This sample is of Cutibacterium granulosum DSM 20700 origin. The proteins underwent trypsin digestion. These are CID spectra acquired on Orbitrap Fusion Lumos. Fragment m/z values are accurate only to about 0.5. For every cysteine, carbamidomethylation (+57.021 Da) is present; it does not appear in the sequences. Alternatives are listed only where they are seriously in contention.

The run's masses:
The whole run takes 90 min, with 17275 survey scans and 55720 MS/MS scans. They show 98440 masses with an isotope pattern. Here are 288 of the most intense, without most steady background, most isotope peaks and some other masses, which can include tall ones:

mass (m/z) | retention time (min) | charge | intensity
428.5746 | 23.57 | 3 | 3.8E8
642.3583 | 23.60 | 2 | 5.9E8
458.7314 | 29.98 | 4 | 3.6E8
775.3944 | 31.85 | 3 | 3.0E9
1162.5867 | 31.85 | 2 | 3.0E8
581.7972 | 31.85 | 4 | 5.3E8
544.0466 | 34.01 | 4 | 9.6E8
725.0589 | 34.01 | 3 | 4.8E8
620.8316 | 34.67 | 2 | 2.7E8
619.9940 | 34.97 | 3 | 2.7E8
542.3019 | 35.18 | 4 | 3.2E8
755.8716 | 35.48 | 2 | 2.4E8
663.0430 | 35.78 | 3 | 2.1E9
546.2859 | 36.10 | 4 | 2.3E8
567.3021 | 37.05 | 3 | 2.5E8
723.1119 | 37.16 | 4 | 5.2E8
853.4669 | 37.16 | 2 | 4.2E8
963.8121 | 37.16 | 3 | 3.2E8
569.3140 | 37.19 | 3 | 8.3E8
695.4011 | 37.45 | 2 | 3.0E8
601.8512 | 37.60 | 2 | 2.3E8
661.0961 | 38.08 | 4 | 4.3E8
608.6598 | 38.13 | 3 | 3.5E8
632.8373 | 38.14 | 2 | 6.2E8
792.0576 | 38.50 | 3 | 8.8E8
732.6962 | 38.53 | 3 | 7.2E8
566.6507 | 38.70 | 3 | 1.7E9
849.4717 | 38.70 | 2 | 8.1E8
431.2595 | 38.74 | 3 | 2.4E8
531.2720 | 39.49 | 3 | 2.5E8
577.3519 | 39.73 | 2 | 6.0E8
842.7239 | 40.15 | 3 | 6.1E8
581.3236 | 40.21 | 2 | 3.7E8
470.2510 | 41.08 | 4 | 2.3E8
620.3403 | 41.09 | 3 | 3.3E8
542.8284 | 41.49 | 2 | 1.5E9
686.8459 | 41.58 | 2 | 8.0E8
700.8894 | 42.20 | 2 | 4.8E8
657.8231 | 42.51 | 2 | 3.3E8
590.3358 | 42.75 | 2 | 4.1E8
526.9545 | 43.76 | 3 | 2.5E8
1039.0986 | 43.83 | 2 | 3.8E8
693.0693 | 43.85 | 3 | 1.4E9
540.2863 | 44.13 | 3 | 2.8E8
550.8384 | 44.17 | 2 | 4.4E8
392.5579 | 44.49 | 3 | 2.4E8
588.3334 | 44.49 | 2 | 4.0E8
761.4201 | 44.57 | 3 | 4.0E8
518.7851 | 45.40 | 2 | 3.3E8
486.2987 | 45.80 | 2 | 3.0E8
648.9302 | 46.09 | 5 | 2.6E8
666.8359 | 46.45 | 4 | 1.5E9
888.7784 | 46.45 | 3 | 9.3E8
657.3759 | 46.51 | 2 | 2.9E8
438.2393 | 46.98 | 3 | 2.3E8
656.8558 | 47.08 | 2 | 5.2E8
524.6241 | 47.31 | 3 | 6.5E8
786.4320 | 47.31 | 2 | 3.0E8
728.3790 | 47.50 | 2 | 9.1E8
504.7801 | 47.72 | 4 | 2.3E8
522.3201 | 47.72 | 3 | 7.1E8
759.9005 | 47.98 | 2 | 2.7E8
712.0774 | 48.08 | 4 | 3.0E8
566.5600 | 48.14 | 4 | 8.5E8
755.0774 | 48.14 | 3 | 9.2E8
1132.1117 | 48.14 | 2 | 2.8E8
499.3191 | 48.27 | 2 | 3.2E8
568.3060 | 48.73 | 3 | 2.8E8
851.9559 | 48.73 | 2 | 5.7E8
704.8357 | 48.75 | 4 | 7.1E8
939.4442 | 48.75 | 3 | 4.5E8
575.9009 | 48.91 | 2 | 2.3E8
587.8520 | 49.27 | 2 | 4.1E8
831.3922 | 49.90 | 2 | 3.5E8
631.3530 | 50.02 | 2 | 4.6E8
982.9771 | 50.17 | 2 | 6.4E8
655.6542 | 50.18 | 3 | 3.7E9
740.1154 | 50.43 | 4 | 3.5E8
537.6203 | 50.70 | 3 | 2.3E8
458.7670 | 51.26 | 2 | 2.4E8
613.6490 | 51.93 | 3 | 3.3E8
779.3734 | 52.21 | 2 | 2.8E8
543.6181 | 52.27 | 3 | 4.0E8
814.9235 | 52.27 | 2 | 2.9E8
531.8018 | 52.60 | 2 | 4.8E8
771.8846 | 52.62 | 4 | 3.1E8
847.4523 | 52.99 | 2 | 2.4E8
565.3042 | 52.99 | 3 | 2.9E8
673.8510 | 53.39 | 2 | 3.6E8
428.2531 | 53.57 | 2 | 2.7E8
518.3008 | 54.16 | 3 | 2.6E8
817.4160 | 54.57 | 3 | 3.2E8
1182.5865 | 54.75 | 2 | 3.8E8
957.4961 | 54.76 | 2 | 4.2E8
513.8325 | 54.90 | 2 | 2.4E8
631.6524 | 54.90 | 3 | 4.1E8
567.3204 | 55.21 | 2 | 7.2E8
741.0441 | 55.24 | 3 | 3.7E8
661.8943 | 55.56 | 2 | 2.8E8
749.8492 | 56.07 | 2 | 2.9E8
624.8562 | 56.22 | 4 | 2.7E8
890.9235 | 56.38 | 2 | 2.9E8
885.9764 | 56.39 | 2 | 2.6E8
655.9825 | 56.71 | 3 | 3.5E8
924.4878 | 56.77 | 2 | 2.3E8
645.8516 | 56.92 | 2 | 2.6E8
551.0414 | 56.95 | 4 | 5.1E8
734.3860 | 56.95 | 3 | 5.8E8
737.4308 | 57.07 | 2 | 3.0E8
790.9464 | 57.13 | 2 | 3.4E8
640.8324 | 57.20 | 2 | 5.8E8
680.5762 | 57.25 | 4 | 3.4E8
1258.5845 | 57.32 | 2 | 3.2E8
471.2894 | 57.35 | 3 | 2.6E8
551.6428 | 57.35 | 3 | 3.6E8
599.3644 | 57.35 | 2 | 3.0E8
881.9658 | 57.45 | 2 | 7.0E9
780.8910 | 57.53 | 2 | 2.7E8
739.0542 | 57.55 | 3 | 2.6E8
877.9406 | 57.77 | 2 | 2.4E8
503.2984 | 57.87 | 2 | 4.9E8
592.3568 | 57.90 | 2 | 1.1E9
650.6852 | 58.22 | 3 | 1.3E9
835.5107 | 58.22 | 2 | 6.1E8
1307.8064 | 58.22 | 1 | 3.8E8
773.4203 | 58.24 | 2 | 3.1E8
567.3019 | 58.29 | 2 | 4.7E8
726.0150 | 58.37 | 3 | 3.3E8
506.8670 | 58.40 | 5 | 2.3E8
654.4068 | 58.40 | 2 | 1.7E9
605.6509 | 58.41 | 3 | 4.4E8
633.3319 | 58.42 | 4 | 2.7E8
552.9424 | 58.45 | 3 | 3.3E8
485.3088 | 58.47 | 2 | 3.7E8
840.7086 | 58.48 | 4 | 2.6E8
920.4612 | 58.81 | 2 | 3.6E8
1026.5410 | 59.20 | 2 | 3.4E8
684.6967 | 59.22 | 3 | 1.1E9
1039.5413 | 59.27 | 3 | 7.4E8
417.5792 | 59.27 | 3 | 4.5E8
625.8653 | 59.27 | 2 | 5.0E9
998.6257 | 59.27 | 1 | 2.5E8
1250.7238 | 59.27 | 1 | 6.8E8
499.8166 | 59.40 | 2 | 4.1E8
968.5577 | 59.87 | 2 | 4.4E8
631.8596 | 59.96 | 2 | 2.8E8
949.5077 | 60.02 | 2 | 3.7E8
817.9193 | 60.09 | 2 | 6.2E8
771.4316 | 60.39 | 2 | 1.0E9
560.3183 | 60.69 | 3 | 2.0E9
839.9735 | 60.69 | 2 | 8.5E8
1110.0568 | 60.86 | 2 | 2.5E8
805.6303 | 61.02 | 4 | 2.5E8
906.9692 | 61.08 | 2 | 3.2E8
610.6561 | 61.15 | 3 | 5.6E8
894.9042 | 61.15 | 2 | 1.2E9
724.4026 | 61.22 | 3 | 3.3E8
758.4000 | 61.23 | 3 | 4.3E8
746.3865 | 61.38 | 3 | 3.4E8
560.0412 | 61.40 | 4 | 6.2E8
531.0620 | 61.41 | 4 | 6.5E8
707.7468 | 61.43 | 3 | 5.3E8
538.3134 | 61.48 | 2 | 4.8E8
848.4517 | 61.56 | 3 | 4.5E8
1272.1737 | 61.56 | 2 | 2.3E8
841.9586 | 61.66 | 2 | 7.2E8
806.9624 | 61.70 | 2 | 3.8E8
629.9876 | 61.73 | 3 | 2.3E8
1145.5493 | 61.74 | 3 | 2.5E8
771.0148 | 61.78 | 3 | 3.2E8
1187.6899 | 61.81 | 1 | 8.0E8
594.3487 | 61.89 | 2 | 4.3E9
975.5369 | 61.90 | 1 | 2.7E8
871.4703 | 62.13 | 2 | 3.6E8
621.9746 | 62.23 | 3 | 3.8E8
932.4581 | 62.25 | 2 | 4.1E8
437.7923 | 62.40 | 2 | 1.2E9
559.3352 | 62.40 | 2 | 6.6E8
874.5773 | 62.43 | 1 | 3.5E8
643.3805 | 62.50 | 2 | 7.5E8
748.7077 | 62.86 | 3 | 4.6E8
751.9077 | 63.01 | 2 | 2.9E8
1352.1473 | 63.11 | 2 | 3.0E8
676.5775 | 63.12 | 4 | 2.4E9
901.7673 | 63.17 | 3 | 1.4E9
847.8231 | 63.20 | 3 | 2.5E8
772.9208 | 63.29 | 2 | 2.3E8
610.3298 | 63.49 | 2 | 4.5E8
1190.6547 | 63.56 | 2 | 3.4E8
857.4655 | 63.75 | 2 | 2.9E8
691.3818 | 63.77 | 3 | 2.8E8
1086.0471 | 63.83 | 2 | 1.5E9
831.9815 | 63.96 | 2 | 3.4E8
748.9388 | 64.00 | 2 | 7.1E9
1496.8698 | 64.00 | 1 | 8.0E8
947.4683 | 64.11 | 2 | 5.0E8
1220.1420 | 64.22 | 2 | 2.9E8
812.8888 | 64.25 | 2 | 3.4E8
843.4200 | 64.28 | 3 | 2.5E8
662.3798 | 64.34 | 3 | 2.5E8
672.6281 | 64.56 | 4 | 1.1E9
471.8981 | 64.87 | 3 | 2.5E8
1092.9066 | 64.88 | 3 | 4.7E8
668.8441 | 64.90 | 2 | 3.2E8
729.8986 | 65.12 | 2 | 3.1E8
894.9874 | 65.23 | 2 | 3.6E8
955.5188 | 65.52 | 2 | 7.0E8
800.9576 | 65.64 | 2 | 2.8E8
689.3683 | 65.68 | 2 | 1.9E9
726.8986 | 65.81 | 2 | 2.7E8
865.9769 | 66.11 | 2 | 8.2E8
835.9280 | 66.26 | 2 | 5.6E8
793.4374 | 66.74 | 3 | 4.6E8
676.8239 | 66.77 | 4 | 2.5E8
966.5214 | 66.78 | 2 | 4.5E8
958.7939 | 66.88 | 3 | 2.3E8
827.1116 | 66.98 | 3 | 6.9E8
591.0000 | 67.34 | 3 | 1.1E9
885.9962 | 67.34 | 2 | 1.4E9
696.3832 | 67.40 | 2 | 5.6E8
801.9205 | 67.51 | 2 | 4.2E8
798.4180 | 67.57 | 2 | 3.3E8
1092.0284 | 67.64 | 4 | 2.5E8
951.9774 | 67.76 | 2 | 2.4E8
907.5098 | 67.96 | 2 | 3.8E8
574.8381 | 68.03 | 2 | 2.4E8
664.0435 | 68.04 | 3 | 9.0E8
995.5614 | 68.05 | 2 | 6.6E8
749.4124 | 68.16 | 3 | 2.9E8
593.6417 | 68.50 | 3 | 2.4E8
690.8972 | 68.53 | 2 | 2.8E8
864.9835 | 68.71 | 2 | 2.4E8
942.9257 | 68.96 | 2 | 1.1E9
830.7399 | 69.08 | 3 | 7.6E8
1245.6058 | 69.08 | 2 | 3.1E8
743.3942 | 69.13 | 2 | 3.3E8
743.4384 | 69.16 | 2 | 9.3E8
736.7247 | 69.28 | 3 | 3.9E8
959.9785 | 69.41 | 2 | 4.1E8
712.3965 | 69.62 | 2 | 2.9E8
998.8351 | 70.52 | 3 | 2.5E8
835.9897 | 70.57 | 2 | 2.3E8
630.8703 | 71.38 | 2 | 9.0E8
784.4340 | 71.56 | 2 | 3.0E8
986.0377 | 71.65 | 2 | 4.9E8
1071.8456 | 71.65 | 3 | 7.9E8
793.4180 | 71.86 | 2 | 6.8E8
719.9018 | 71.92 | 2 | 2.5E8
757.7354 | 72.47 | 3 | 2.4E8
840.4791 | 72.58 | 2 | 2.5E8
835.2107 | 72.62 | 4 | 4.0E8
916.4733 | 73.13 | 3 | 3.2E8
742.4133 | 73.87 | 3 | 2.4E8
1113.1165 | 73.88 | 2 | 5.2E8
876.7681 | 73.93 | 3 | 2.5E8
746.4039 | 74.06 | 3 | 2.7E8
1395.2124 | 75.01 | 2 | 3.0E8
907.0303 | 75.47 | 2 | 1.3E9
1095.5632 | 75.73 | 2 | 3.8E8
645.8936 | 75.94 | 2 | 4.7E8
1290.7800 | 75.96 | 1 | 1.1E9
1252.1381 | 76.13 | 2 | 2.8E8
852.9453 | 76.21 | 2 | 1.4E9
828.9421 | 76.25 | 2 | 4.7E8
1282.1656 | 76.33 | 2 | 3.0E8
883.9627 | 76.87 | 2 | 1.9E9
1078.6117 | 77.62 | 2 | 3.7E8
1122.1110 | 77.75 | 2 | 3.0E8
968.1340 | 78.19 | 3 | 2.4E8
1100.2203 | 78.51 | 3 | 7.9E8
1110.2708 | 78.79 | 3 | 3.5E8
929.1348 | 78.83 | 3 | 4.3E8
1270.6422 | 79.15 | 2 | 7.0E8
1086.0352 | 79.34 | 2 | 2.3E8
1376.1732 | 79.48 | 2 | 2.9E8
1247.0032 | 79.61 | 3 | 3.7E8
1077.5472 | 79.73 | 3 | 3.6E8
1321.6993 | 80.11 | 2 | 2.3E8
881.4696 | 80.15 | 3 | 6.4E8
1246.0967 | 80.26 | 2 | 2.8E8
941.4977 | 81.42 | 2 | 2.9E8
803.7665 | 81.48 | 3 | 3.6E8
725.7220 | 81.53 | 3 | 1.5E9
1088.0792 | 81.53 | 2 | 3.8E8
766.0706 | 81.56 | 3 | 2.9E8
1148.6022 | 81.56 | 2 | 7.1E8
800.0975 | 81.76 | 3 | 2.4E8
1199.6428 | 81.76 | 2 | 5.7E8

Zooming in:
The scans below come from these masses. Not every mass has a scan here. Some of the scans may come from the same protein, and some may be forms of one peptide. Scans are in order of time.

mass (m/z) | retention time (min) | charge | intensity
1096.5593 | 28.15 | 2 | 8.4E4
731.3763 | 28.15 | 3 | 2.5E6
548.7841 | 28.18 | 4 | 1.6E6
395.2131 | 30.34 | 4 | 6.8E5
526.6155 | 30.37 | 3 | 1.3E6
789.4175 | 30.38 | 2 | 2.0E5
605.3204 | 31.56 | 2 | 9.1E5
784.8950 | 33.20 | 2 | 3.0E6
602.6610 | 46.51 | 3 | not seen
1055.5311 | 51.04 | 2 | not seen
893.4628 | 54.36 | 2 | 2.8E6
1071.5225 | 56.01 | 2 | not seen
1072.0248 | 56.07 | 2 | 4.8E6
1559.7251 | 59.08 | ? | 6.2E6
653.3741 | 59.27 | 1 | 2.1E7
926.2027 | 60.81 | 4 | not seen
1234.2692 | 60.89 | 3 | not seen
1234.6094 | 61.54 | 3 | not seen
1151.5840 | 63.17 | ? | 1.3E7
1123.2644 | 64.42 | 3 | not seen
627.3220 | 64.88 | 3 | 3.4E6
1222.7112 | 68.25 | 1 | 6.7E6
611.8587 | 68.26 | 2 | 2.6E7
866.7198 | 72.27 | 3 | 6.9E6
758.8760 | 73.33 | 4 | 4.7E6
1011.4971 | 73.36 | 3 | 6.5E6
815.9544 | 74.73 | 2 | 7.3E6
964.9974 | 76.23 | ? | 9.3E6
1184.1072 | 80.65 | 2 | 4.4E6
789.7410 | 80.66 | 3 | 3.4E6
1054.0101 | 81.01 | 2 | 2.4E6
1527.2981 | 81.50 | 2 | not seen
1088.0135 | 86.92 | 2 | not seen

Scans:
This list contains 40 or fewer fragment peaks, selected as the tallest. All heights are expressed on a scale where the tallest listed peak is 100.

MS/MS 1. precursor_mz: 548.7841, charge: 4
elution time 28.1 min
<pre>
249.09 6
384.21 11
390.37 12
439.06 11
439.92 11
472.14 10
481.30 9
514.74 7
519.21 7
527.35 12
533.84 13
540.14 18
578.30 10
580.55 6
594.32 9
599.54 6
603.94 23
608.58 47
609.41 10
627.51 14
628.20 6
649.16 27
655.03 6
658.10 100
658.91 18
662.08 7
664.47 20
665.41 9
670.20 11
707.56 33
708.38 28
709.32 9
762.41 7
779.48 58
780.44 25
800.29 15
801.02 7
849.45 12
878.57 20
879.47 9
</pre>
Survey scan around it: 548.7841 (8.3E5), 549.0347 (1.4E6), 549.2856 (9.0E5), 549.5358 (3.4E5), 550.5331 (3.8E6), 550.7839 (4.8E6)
Peak annotations: 608.58 -> y11++; 658.10 -> y12++; 439.06 -> y12+++; 707.56 -> y13++; 472.14 -> y13+++; 514.74 -> y15+++; 800.29 -> y16++; 533.84 -> y16+++; 603.94 -> y18+++; 627.51 -> y19+++; 670.20 -> y20+++; 384.21 -> b4; 481.30 -> b5; 594.32 -> b6; 779.48 -> b9; 878.57 -> b10; 655.03 -> b14++; 780.44 -> b9 13C; 879.47 -> b10 13C
Interpretation: SPQAPLGGAVVGHHTGETVSYK, 99%
Protein: Transcription elongation factor GreA (greA, U1F9G1)

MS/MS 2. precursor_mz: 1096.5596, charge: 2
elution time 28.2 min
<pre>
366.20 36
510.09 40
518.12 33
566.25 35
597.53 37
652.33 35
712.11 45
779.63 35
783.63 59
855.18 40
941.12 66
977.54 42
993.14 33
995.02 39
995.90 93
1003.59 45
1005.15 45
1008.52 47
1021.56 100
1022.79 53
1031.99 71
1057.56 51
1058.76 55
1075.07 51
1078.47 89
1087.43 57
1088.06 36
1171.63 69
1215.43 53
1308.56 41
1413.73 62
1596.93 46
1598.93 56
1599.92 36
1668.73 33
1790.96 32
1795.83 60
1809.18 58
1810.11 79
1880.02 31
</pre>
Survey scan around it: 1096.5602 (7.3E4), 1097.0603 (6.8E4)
Peak annotations: 597.53 -> y5; 783.63 -> y7; 1021.56 -> y9; 1215.43 -> y11; 1413.73 -> y13; 1598.93 -> y16; 1809.18 -> y18; 1880.02 -> y19; 779.63 -> b9; 977.54 -> b11; 1171.63 -> b13; 1308.56 -> b14; 1795.83 -> b19; 366.20 -> b4-H2O; 1087.43 -> p-H2O++; 1599.92 -> y16 13C; 1810.11 -> y18 13C
Interpretation: SPQAPLGGAVVGHHTGETVSYK, 90%
Protein: Transcription elongation factor GreA (greA, U1F9G1)

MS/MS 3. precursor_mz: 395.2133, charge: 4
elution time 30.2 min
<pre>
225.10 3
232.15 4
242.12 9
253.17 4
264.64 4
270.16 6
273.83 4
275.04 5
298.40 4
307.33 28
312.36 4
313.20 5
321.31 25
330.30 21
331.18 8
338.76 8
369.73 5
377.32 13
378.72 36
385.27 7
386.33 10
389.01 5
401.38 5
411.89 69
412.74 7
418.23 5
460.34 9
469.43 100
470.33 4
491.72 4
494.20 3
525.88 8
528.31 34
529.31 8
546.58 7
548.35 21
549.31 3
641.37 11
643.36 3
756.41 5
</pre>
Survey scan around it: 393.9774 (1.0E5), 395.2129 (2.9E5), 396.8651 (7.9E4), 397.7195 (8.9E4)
Peak annotations: 232.15 -> y2; 418.23 -> y4; 330.30 -> y6++; 411.89 -> y7++; 469.43 -> y8++; 525.88 -> y9++; 270.16 -> b2; 528.31 -> b4; 641.37 -> b5; 756.41 -> b6; 378.72 -> b6++; 253.17 -> b2-NH3; 242.12 -> a2; 321.31 -> b5++ or y6-H2O++; 460.34 -> b7++ or y8-H2O++
Interpretation: LREELDYLKGEGR, 99%
Protein: Transcription elongation factor GreA (greA, U1F9G1)

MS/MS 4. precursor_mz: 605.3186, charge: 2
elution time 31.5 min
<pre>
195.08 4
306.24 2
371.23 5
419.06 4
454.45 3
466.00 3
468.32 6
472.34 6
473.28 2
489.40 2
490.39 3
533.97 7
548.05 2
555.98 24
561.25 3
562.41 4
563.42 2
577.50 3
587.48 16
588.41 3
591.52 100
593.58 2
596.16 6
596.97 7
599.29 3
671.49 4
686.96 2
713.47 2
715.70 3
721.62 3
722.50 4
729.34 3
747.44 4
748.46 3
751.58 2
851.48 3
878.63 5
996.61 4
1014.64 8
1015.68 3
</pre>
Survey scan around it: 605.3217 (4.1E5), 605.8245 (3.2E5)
Peak annotations: no ion series assigned
Interpretation: no peptide assigned

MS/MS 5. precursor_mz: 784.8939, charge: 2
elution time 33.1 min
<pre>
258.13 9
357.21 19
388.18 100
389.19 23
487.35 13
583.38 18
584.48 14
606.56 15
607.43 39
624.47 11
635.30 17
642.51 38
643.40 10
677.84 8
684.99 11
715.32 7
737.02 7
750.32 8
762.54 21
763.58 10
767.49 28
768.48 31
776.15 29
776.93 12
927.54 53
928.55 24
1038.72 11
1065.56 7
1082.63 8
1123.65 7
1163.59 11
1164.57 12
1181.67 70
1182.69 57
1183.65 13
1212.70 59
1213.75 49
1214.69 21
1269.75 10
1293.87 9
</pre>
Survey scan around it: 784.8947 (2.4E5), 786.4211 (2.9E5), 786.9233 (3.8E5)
Peak annotations: 388.18 -> y4; 487.35 -> y5; 715.32 -> y7; 927.54 -> y9; 1212.70 -> y12; 357.21 -> b4; 1082.63 -> b11; 1181.67 -> b12; 624.47 -> b7-H2O; 1065.56 -> b11-NH3; 1163.59 -> b12-H2O; 258.13 -> a3; 642.51 -> y13++ or b7; 776.15 -> p-H2O++; 389.19 -> y4 13C; 928.55 -> y9 13C; 1182.69 -> b12 13C; 1213.75 -> y12 13C
Interpretation: VGEAPSTPDEVVPGSK, 90%
Protein: Transcription elongation factor GreA (greA, U1F9G1)

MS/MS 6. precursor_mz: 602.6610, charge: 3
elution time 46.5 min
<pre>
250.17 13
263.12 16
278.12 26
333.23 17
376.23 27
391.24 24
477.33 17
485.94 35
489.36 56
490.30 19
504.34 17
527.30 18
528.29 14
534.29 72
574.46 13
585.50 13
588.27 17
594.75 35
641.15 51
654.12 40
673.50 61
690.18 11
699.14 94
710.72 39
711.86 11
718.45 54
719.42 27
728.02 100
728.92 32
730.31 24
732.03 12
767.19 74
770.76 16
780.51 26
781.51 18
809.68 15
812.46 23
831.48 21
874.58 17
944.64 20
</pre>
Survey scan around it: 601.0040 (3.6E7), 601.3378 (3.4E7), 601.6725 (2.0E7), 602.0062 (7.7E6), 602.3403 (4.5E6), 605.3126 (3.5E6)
Peak annotations: 690.18 -> y13++; 718.45 -> y14++; 527.30 -> b6
Interpretation: LADAGVGTPAVHGPFQLR, 55%; something else, 45%
Protein: Isochorismate synthase (L860_04995, A0A9X5R1A2), if the peptide is right

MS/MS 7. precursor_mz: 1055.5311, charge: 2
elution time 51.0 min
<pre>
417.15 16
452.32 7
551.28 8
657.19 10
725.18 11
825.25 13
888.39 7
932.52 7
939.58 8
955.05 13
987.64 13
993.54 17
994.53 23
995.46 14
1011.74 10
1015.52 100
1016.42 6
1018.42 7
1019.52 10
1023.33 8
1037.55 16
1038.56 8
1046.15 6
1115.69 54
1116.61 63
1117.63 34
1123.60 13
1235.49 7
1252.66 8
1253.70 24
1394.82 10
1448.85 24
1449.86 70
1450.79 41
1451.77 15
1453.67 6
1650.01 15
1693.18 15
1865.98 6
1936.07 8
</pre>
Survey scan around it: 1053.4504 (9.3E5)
Peak annotations: 657.19 -> y6; 939.58 -> y9; 1123.60 -> y11; 1394.82 -> y14; 888.39 -> b8; 987.64 -> b9; 1453.67 -> b14; 1936.07 -> b19; 551.28 -> a5
Interpretation: [Gln->pyro-Glu]-QQIILHGDVPSPANPPAGCR, 85%; something else, 15%
Protein: Oligopeptide transport ATP-binding protein AppF (H641_04936, U1FCM8)

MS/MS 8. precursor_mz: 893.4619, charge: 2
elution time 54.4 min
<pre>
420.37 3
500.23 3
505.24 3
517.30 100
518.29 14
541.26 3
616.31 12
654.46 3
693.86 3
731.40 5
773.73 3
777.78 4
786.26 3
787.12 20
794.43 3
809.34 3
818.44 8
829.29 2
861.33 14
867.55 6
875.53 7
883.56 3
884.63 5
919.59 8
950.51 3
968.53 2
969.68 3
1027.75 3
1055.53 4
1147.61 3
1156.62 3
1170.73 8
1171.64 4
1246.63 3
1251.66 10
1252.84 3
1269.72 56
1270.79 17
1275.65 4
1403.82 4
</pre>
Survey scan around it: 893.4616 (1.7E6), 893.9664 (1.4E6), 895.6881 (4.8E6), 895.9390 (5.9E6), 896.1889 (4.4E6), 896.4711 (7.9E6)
Peak annotations: 420.37 -> y3; 517.30 -> y4; 616.31 -> y5; 731.40 -> y6; 818.44 -> y7; 919.59 -> y8; 1147.61 -> y10; 1275.65 -> y11; 1403.82 -> y13; 794.43 -> y15++; 867.55 -> b9; 968.53 -> b10; 1055.53 -> b11; 1170.73 -> b12; 1269.72 -> b13; 500.23 -> y4-NH3; 950.51 -> b10-H2O; 1251.66 -> b13-H2O; 884.63 -> p-H2O++; 518.29 -> y4 13C; 1171.64 -> b12 13C; 1270.79 -> b13 13C
Interpretation: VVLAGAQDLTSDVPMNR, 99%
Protein: Isochorismate synthase (L860_04995, A0A9X5R1A2)

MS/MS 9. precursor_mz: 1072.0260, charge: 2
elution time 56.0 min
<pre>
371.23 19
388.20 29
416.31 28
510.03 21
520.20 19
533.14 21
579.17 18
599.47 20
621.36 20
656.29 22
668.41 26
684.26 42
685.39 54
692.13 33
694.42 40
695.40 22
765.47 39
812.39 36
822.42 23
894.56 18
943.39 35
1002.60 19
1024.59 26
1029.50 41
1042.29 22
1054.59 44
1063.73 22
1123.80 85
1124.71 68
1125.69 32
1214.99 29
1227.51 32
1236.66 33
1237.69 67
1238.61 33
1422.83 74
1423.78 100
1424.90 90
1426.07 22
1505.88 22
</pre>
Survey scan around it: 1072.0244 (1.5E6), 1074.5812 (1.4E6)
Peak annotations: 416.31 -> y3; 694.42 -> y5; 765.47 -> y6; 894.56 -> y7; 1123.80 -> y9; 1236.66 -> y10; 1422.83 -> y11; 812.39 -> y13++; 520.20 -> b5; 621.36 -> b6; 695.40 -> y5 13C; 1124.71 -> y9 13C
Interpretation: SESESTVWLTQEAYDKLR picked at isotope +1, 95%
Protein: Transcription elongation factor GreA (greA, U1F9G1)

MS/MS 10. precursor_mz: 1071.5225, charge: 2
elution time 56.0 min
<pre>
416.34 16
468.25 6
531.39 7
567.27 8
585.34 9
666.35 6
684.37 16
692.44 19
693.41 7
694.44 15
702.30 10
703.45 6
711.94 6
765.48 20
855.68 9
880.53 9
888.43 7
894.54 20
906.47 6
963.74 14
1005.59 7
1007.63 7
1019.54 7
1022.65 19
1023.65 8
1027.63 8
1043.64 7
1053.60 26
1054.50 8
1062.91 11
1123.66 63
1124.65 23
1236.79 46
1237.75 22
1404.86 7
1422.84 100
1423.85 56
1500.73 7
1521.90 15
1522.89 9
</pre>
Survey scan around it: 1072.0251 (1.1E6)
Peak annotations: 416.34 -> y3; 531.39 -> y4; 694.44 -> y5; 765.48 -> y6; 894.54 -> y7; 1022.65 -> y8; 1123.66 -> y9; 1236.79 -> y10; 1422.84 -> y11; 711.94 -> y11++; 1521.90 -> y12; 855.68 -> y14++; 963.74 -> y16++; 906.47 -> b8; 1019.54 -> b9; 1005.59 -> y8-NH3; 1404.86 -> y11-H2O; 702.30 -> b7-H2O; 888.43 -> b8-H2O; 692.44 -> a7; 1062.91 -> p-H2O++; 1023.65 -> y8 13C; 1124.65 -> y9 13C; 1237.75 -> y10 13C; 1423.85 -> y11 13C; 1522.89 -> y12 13C
Interpretation: SESESTVWLTQEAYDKLR, 99%
Protein: Transcription elongation factor GreA (greA, U1F9G1)

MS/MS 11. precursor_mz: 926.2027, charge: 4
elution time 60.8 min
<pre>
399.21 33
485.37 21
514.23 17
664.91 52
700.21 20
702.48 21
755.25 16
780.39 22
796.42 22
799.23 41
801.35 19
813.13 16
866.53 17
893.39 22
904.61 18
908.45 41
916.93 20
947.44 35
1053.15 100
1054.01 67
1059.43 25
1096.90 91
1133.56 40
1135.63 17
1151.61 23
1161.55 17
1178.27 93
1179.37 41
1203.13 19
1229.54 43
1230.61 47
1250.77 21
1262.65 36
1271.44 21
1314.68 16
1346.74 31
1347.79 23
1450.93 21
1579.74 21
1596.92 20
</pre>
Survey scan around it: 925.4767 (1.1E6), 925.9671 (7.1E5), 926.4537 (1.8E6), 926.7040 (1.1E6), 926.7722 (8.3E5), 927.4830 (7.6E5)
Peak annotations: 1314.68 -> y12; 1053.15 -> y21++; 702.48 -> y21+++; 1096.90 -> y22++; 1178.27 -> y23++; 1271.44 -> y25++; 1346.74 -> b13; 1596.92 -> b15; 866.53 -> y8-H2O; 399.21 -> b4-H2O; 1229.54 -> b12-H2O; 1135.63 -> b23-H2O++; 1450.93 -> b29-H2O++; 1347.79 -> b13 13C
Interpretation: EVMGIDDSVDVSVYSPQAPLGGAVVGHHTGETVSYK picked at isotope +1, 55%; something else, 45%
Protein: Transcription elongation factor GreA (greA, U1F9G1), if the peptide is right

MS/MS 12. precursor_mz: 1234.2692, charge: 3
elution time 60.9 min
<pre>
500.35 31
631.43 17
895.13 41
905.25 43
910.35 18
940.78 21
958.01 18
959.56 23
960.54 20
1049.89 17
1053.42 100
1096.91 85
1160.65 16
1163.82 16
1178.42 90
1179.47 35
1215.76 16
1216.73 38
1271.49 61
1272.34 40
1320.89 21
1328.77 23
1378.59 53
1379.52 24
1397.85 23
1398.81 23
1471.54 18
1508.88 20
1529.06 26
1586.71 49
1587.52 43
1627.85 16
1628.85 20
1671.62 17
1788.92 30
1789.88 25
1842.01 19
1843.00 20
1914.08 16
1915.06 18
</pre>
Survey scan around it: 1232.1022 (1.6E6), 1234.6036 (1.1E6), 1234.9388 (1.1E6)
Peak annotations: 1215.76 -> y11; 905.25 -> y18++; 940.78 -> y19++; 1053.42 -> y21++; 1096.91 -> y22++; 1178.42 -> y23++; 1271.49 -> y25++; 1320.89 -> y26++; 1378.59 -> y27++; 1471.54 -> y29++; 1529.06 -> y30++; 1586.71 -> y31++; 1671.62 -> y33++; 1160.65 -> b11
Interpretation: EVMGIDDSVDVSVYSPQAPLGGAVVGHHTGETVSYK, 90%
Protein: Transcription elongation factor GreA (greA, U1F9G1)

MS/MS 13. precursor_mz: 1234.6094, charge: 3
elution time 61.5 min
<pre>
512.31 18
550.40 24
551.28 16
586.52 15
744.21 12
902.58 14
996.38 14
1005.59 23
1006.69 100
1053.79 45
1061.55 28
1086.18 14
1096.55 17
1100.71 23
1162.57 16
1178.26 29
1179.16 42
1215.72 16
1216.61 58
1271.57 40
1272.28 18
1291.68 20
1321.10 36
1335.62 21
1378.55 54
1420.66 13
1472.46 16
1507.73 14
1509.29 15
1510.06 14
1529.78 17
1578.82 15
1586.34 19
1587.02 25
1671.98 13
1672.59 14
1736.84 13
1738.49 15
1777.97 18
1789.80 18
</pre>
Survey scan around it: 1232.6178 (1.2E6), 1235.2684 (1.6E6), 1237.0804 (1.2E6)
Peak annotations: 1215.72 -> y11; 1096.55 -> y22++; 1178.26 -> y23++; 1271.57 -> y25++; 1321.10 -> y26++; 1378.55 -> y27++; 1586.34 -> y31++; 1736.84 -> y34++; 1061.55 -> b10; 1272.28 -> b26++; 1777.97 -> b35++; 512.31 -> b5-H2O; 1578.82 -> b15-H2O
Interpretation: EVMGIDDSVDVSVYSPQAPLGGAVVGHHTGETVSYK picked at isotope +1, 80%; EVMGIDDSVDVSVYSPQ[Deamidated]APLGGAVVGHHTGETVSYK, 10%
Deamidation and a 13C precursor both add about 1 Da.
Protein: Transcription elongation factor GreA (greA, U1F9G1)

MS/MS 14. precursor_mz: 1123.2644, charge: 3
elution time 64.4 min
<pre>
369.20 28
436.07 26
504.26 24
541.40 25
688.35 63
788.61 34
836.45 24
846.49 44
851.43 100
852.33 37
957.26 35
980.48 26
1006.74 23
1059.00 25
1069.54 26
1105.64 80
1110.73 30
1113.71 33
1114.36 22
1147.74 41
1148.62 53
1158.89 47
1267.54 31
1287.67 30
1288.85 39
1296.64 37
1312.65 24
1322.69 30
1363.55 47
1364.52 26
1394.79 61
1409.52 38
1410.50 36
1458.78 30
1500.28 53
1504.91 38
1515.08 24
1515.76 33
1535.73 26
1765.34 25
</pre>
Peak annotations: 1147.74 -> y11; 851.43 -> y16++; 1114.36 -> y20++; 1363.55 -> y25++; 957.26 -> y27+++; 1535.73 -> y29++; 369.20 -> b4; 1110.73 -> b21++; 1059.00 -> b31-H2O+++; 980.48 -> b19-H2O++ or b19-NH3++
Interpretation: ALLAEGSPEALSLLHYVPDKDPAHLVGPDVSR picked at isotope +1, 35%; something else, 65%
Protein: Glucokinase (H641_06403, U1GH70), if the peptide is right

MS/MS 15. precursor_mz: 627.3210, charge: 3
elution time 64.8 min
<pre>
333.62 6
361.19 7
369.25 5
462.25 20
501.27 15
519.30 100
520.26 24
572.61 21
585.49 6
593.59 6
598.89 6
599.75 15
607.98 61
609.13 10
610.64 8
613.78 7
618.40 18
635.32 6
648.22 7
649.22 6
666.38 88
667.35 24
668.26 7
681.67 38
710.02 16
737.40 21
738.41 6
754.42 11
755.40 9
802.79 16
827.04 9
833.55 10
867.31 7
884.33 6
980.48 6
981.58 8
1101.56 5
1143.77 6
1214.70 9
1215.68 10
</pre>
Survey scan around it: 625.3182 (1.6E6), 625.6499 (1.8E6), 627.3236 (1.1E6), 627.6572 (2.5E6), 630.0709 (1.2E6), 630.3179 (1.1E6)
Peak annotations: 361.19 -> y2; 462.25 -> y3; 519.30 -> y4; 666.38 -> y5; 333.62 -> y5++; 737.40 -> y6; 369.25 -> y6++; 802.79 -> y13++; 754.42 -> b6; 980.48 -> b8; 1143.77 -> b9; 572.61 -> b9++; 1214.70 -> b10; 607.98 -> b10++; 681.67 -> b11++; 710.02 -> b12++; 501.27 -> y4-H2O; 833.55 -> b7-H2O; 598.89 -> b10-H2O++; 520.26 -> y4 13C; 667.35 -> y5 13C; 738.41 -> y6 13C
Interpretation: LYNLHIPEYAFGTWR, 99%
Protein: SsrA-binding protein (smpB, U1GM20)

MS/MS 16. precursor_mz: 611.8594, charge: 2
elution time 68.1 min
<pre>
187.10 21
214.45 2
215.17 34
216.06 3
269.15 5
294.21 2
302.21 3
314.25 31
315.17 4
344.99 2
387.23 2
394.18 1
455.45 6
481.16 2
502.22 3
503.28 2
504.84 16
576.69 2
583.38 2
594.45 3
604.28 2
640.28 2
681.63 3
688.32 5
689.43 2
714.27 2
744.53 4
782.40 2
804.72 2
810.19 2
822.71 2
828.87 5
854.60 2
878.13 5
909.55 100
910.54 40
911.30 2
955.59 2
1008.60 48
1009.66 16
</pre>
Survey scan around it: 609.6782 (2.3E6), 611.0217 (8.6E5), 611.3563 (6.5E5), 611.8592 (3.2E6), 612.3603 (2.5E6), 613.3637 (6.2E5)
Peak annotations: 294.21 -> y2; 909.55 -> y7; 455.45 -> y7++; 1008.60 -> y8; 504.84 -> y8++; 215.17 -> b2; 314.25 -> b3; 187.10 -> a2; 910.54 -> y7 13C; 1009.66 -> y8 13C
Interpretation: TIVPLELYFK, 90%
Protein: SsrA-binding protein (smpB, U1GM20)

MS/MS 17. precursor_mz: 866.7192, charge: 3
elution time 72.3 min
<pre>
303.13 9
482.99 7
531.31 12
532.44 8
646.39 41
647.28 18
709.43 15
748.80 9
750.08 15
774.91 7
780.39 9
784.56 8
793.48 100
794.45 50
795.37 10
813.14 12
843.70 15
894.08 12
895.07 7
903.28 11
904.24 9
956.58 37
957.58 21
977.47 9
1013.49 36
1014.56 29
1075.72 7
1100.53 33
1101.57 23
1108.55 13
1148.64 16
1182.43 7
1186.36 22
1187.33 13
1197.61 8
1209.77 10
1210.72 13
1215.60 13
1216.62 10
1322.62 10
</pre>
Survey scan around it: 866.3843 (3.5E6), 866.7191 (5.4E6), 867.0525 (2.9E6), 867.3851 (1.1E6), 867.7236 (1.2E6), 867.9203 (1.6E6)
Peak annotations: no ion series assigned
Interpretation: no reliable match

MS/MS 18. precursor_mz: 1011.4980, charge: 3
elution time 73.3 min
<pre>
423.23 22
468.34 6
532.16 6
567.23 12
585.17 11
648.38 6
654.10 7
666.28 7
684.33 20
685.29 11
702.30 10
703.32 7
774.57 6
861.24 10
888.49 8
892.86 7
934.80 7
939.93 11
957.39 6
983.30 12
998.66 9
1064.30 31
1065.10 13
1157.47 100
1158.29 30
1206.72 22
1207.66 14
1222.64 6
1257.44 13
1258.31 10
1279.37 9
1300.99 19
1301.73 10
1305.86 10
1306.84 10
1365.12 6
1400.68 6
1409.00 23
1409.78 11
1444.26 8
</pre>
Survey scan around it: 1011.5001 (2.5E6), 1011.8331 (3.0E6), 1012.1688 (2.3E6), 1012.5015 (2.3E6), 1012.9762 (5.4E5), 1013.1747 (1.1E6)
Against scan 10, the neutral mass is about 890.44 Da heavier. Shifted by that mass, divided by the ion's charge: that scan's y11++ to 1157.47 (y18++ here), y14++ to 1300.99 (y21++ here), y16++ to 1409.00 (y23++ here).
Peak annotations: 423.23 -> y3; 654.10 -> y10++; 892.86 -> y14++; 1064.30 -> y17++; 1157.47 -> y18++; 1206.72 -> y19++; 1257.44 -> y20++; 1300.99 -> y21++; 1365.12 -> y22++; 1409.00 -> y23++; 1305.86 -> b22++; 998.66 -> y16-H2O++; 702.30 -> b7-H2O; 888.49 -> b8-H2O
Interpretation: SESESTVWLTQEAYDKLREELDYLK, 99%
Protein: Transcription elongation factor GreA (greA, U1F9G1)

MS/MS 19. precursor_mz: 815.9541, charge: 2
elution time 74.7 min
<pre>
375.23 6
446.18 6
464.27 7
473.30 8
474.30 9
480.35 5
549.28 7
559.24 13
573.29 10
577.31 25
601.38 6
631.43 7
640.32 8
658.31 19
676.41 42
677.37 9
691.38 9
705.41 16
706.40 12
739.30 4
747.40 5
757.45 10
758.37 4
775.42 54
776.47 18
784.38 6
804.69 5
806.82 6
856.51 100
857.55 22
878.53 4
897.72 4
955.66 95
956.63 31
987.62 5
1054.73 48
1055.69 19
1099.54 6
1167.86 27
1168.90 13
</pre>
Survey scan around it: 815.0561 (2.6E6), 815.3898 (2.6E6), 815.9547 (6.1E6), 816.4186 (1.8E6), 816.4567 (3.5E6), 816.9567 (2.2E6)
Peak annotations: 631.43 -> y5; 856.51 -> y7; 955.66 -> y8; 1054.73 -> y9; 1167.86 -> y10; 464.27 -> b5; 577.31 -> b6; 676.41 -> b7; 775.42 -> b8; 1099.54 -> b11; 446.18 -> b5-H2O; 559.24 -> b6-H2O; 757.45 -> b8-H2O; 549.28 -> a6; 747.40 -> a8; 658.31 -> b7-H2O or y11++; 677.37 -> b7 13C; 758.37 -> b8-H2O 13C; 776.47 -> b8 13C; 857.55 -> y7 13C; 956.63 -> y8 13C; 1055.69 -> y9 13C; 1168.90 -> y10 13C
Interpretation: SDGGFLVVPQVLIMR, 99%
Protein: Isochorismate synthase (L860_04995, A0A9X5R1A2)

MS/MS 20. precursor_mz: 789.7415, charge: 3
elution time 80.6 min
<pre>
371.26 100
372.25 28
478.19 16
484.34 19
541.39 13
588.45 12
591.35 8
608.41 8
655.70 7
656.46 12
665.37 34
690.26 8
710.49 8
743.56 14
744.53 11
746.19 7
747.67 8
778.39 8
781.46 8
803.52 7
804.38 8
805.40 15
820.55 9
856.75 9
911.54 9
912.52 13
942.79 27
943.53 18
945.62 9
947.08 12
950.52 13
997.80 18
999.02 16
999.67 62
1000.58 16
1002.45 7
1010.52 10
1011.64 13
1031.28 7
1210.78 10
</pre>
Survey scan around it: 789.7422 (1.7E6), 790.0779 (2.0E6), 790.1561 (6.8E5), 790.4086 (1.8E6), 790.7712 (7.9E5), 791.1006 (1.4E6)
Peak annotations: 371.26 -> y3; 541.39 -> y5; 656.46 -> y6; 743.56 -> y7; 943.53 -> y9; 911.54 -> b9; 1010.52 -> b10; 655.70 -> b13++; 856.75 -> b17++; 710.49 -> b7-NH3; 781.46 -> b8-NH3; 747.67 -> b15-H2O++; 484.34 -> y4 or b5; 942.79 -> y18++ or b19++; 1210.78 -> b12 or y12-H2O; 372.25 -> y3 13C
Interpretation: SPEAVENAIVEAVDSLSDGLPVR, 99%
Protein: Glucokinase (H641_06403, U1GH70)

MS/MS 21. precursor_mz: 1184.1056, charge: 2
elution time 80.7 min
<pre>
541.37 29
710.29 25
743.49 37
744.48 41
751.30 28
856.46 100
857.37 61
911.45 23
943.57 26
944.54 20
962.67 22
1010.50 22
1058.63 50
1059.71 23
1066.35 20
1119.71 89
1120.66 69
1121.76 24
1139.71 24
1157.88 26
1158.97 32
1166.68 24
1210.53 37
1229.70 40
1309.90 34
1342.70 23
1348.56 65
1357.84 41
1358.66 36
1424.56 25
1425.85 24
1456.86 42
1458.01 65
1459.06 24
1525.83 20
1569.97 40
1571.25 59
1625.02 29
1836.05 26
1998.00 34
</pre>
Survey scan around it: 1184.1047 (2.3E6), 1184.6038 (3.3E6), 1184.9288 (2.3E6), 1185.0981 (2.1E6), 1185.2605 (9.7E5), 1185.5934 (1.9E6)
The same neutral mass as scan 20, at another charge and at about the same time. Shared peaks include scan 20's b9, b10, y5, y7 and y9.
Peak annotations: 541.37 -> y5; 743.49 -> y7; 856.46 -> y8; 943.57 -> y9; 1058.63 -> y10; 1157.88 -> y11; 1357.84 -> y13; 1456.86 -> y14; 1569.97 -> y15; 911.45 -> b9; 1010.50 -> b10; 1139.71 -> b11; 1210.53 -> b12; 1309.90 -> b13; 1424.56 -> b14; 1625.02 -> b16; 710.29 -> b7-NH3; 857.37 -> y8 13C; 944.54 -> y9 13C; 1059.71 -> y10 13C; 1358.66 -> y13 13C
Interpretation: SPEAVENAIVEAVDSLSDGLPVR, 90%
Protein: Glucokinase (H641_06403, U1GH70)

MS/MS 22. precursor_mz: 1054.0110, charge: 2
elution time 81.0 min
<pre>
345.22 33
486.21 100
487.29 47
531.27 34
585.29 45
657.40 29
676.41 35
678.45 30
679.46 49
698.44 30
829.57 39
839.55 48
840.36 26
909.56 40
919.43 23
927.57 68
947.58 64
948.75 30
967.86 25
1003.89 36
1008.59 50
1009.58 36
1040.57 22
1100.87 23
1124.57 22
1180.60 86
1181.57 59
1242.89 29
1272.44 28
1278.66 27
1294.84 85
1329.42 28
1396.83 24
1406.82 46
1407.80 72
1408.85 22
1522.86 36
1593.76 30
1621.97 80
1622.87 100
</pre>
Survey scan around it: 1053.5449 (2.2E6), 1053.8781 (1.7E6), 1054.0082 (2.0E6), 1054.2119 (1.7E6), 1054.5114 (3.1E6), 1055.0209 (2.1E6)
Peak annotations: 345.22 -> y3; 531.27 -> y4; 678.45 -> y5; 1008.59 -> y9; 1180.60 -> y11; 1406.82 -> y13; 927.57 -> b8; 909.56 -> b8-H2O; 1009.58 -> y9 13C; 1181.57 -> y11 13C
Interpretation: VDGWGWLLGDDGSAFWLGR, 90%
Protein: ATPase (L860_00660, A0A9X5LUL3)

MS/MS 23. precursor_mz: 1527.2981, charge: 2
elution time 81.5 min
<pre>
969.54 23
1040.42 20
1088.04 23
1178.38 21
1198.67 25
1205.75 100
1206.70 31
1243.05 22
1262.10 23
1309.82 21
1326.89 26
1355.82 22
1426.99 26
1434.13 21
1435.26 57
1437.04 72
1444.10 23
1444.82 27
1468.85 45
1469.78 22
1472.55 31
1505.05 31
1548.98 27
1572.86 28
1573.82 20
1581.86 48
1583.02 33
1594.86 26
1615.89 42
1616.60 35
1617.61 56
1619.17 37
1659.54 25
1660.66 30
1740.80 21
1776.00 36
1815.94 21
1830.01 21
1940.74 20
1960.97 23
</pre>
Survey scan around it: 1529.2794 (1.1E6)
Peak annotations: 969.54 -> y9; 1040.42 -> y10; 1198.67 -> y12; 1468.85 -> y16; 1581.86 -> y17; 1262.10 -> y26++; 1472.55 -> b15; 1355.82 -> b14-H2O; 1444.82 -> a15; 1469.78 -> y16 13C; 1583.02 -> y17 13C
Interpretation: GMASLAAALDPDLFVIGGGVSAAGDLLLDPAR, 60%; something else, 40%
Protein: Glucokinase (H641_06403, U1GH70), if the peptide is right

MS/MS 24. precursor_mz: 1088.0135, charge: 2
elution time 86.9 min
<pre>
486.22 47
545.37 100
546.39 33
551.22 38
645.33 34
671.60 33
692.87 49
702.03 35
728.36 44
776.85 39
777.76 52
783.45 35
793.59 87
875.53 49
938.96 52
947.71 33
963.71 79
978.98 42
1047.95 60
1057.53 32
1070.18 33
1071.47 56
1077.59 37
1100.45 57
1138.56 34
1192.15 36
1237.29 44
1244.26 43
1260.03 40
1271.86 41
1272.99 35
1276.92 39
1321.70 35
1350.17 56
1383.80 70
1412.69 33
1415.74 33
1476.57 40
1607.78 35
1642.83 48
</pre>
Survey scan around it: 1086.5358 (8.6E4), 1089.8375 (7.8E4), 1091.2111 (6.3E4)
Peak annotations: 545.37 -> y5; 1138.56 -> y10; 793.59 -> y7 or b8; 546.39 -> y5 13C
Interpretation: VTVAYSGDEDDTETFLLGSR, 90%
Protein: Transcription elongation factor GreA (greA, U1F9G1)

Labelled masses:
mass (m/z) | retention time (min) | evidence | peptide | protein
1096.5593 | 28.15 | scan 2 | SPQAPLGGAVVGHHTGETVSYK | greA
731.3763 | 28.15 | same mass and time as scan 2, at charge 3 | SPQAPLGGAVVGHHTGETVSYK | greA
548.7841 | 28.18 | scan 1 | SPQAPLGGAVVGHHTGETVSYK | greA
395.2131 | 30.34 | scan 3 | LREELDYLKGEGR | greA
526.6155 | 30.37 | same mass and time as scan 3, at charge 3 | LREELDYLKGEGR | greA
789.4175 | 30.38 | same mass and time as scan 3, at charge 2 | LREELDYLKGEGR | greA
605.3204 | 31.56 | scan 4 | no label | -
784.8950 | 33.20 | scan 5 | VGEAPSTPDEVVPGSK | greA
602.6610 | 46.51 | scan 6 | LADAGVGTPAVHGPFQLR (uncertain) | Isochorismate synthase (A0A9X5R1A2), if the peptide is right
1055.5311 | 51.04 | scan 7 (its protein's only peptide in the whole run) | [Gln->pyro-Glu]-QQIILHGDVPSPANPPAGCR | Oligopeptide transport ATP-binding protein AppF (U1FCM8) (rests on one peptide)
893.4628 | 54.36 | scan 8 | VVLAGAQDLTSDVPMNR | Isochorismate synthase (A0A9X5R1A2)
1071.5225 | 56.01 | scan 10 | SESESTVWLTQEAYDKLR | greA
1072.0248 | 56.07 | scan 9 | SESESTVWLTQEAYDKLR picked at isotope +1 | greA
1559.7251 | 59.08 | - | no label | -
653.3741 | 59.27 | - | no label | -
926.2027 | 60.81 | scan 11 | EVMGIDDSVDVSVYSPQAPLGGAVVGHHTGETVSYK picked at isotope +1 (uncertain) | greA, if the peptide is right
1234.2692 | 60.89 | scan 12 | EVMGIDDSVDVSVYSPQAPLGGAVVGHHTGETVSYK | greA
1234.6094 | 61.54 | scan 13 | EVMGIDDSVDVSVYSPQAPLGGAVVGHHTGETVSYK picked at isotope +1 (uncertain) | greA
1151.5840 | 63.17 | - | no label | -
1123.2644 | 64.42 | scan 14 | ALLAEGSPEALSLLHYVPDKDPAHLVGPDVSR picked at isotope +1 (only a guess) | Glucokinase (U1GH70), if the peptide is right
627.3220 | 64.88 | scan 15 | LYNLHIPEYAFGTWR | smpB
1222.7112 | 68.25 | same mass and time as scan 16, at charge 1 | TIVPLELYFK | smpB
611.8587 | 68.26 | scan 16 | TIVPLELYFK | smpB
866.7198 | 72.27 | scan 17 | no label | -
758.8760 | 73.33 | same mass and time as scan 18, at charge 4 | SESESTVWLTQEAYDKLREELDYLK | greA
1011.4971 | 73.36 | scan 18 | SESESTVWLTQEAYDKLREELDYLK | greA
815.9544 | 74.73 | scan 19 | SDGGFLVVPQVLIMR | Isochorismate synthase (A0A9X5R1A2)
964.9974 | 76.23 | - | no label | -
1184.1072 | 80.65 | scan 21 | SPEAVENAIVEAVDSLSDGLPVR | Glucokinase (U1GH70)
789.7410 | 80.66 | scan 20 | SPEAVENAIVEAVDSLSDGLPVR | Glucokinase (U1GH70)
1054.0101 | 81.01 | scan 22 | VDGWGWLLGDDGSAFWLGR | ATPase (A0A9X5LUL3)
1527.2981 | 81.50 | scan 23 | GMASLAAALDPDLFVIGGGVSAAGDLLLDPAR (uncertain) | Glucokinase (U1GH70), if the peptide is right
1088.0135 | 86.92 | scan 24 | VTVAYSGDEDDTETFLLGSR | greA

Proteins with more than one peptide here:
- Scans 1, 2, 3, 5, 9, 10, 12, 13, 18 and 24: 7 peptides of Transcription elongation factor GreA (greA, U1F9G1). These scans cover residues 2-30 and 78-149 of its 168 residues. Scan 11 may belong here too.
- Scans 8 and 19: 2 peptides of Isochorismate synthase (L860_04995, A0A9X5R1A2). These scans cover residues 94-108 and 202-218 of its 434 residues. Scan 6 may belong here too.
- Scans 15 and 16: 2 peptides of SsrA-binding protein (smpB, U1GM20). These scans cover residues 62-76 and 106-115 of its 159 residues.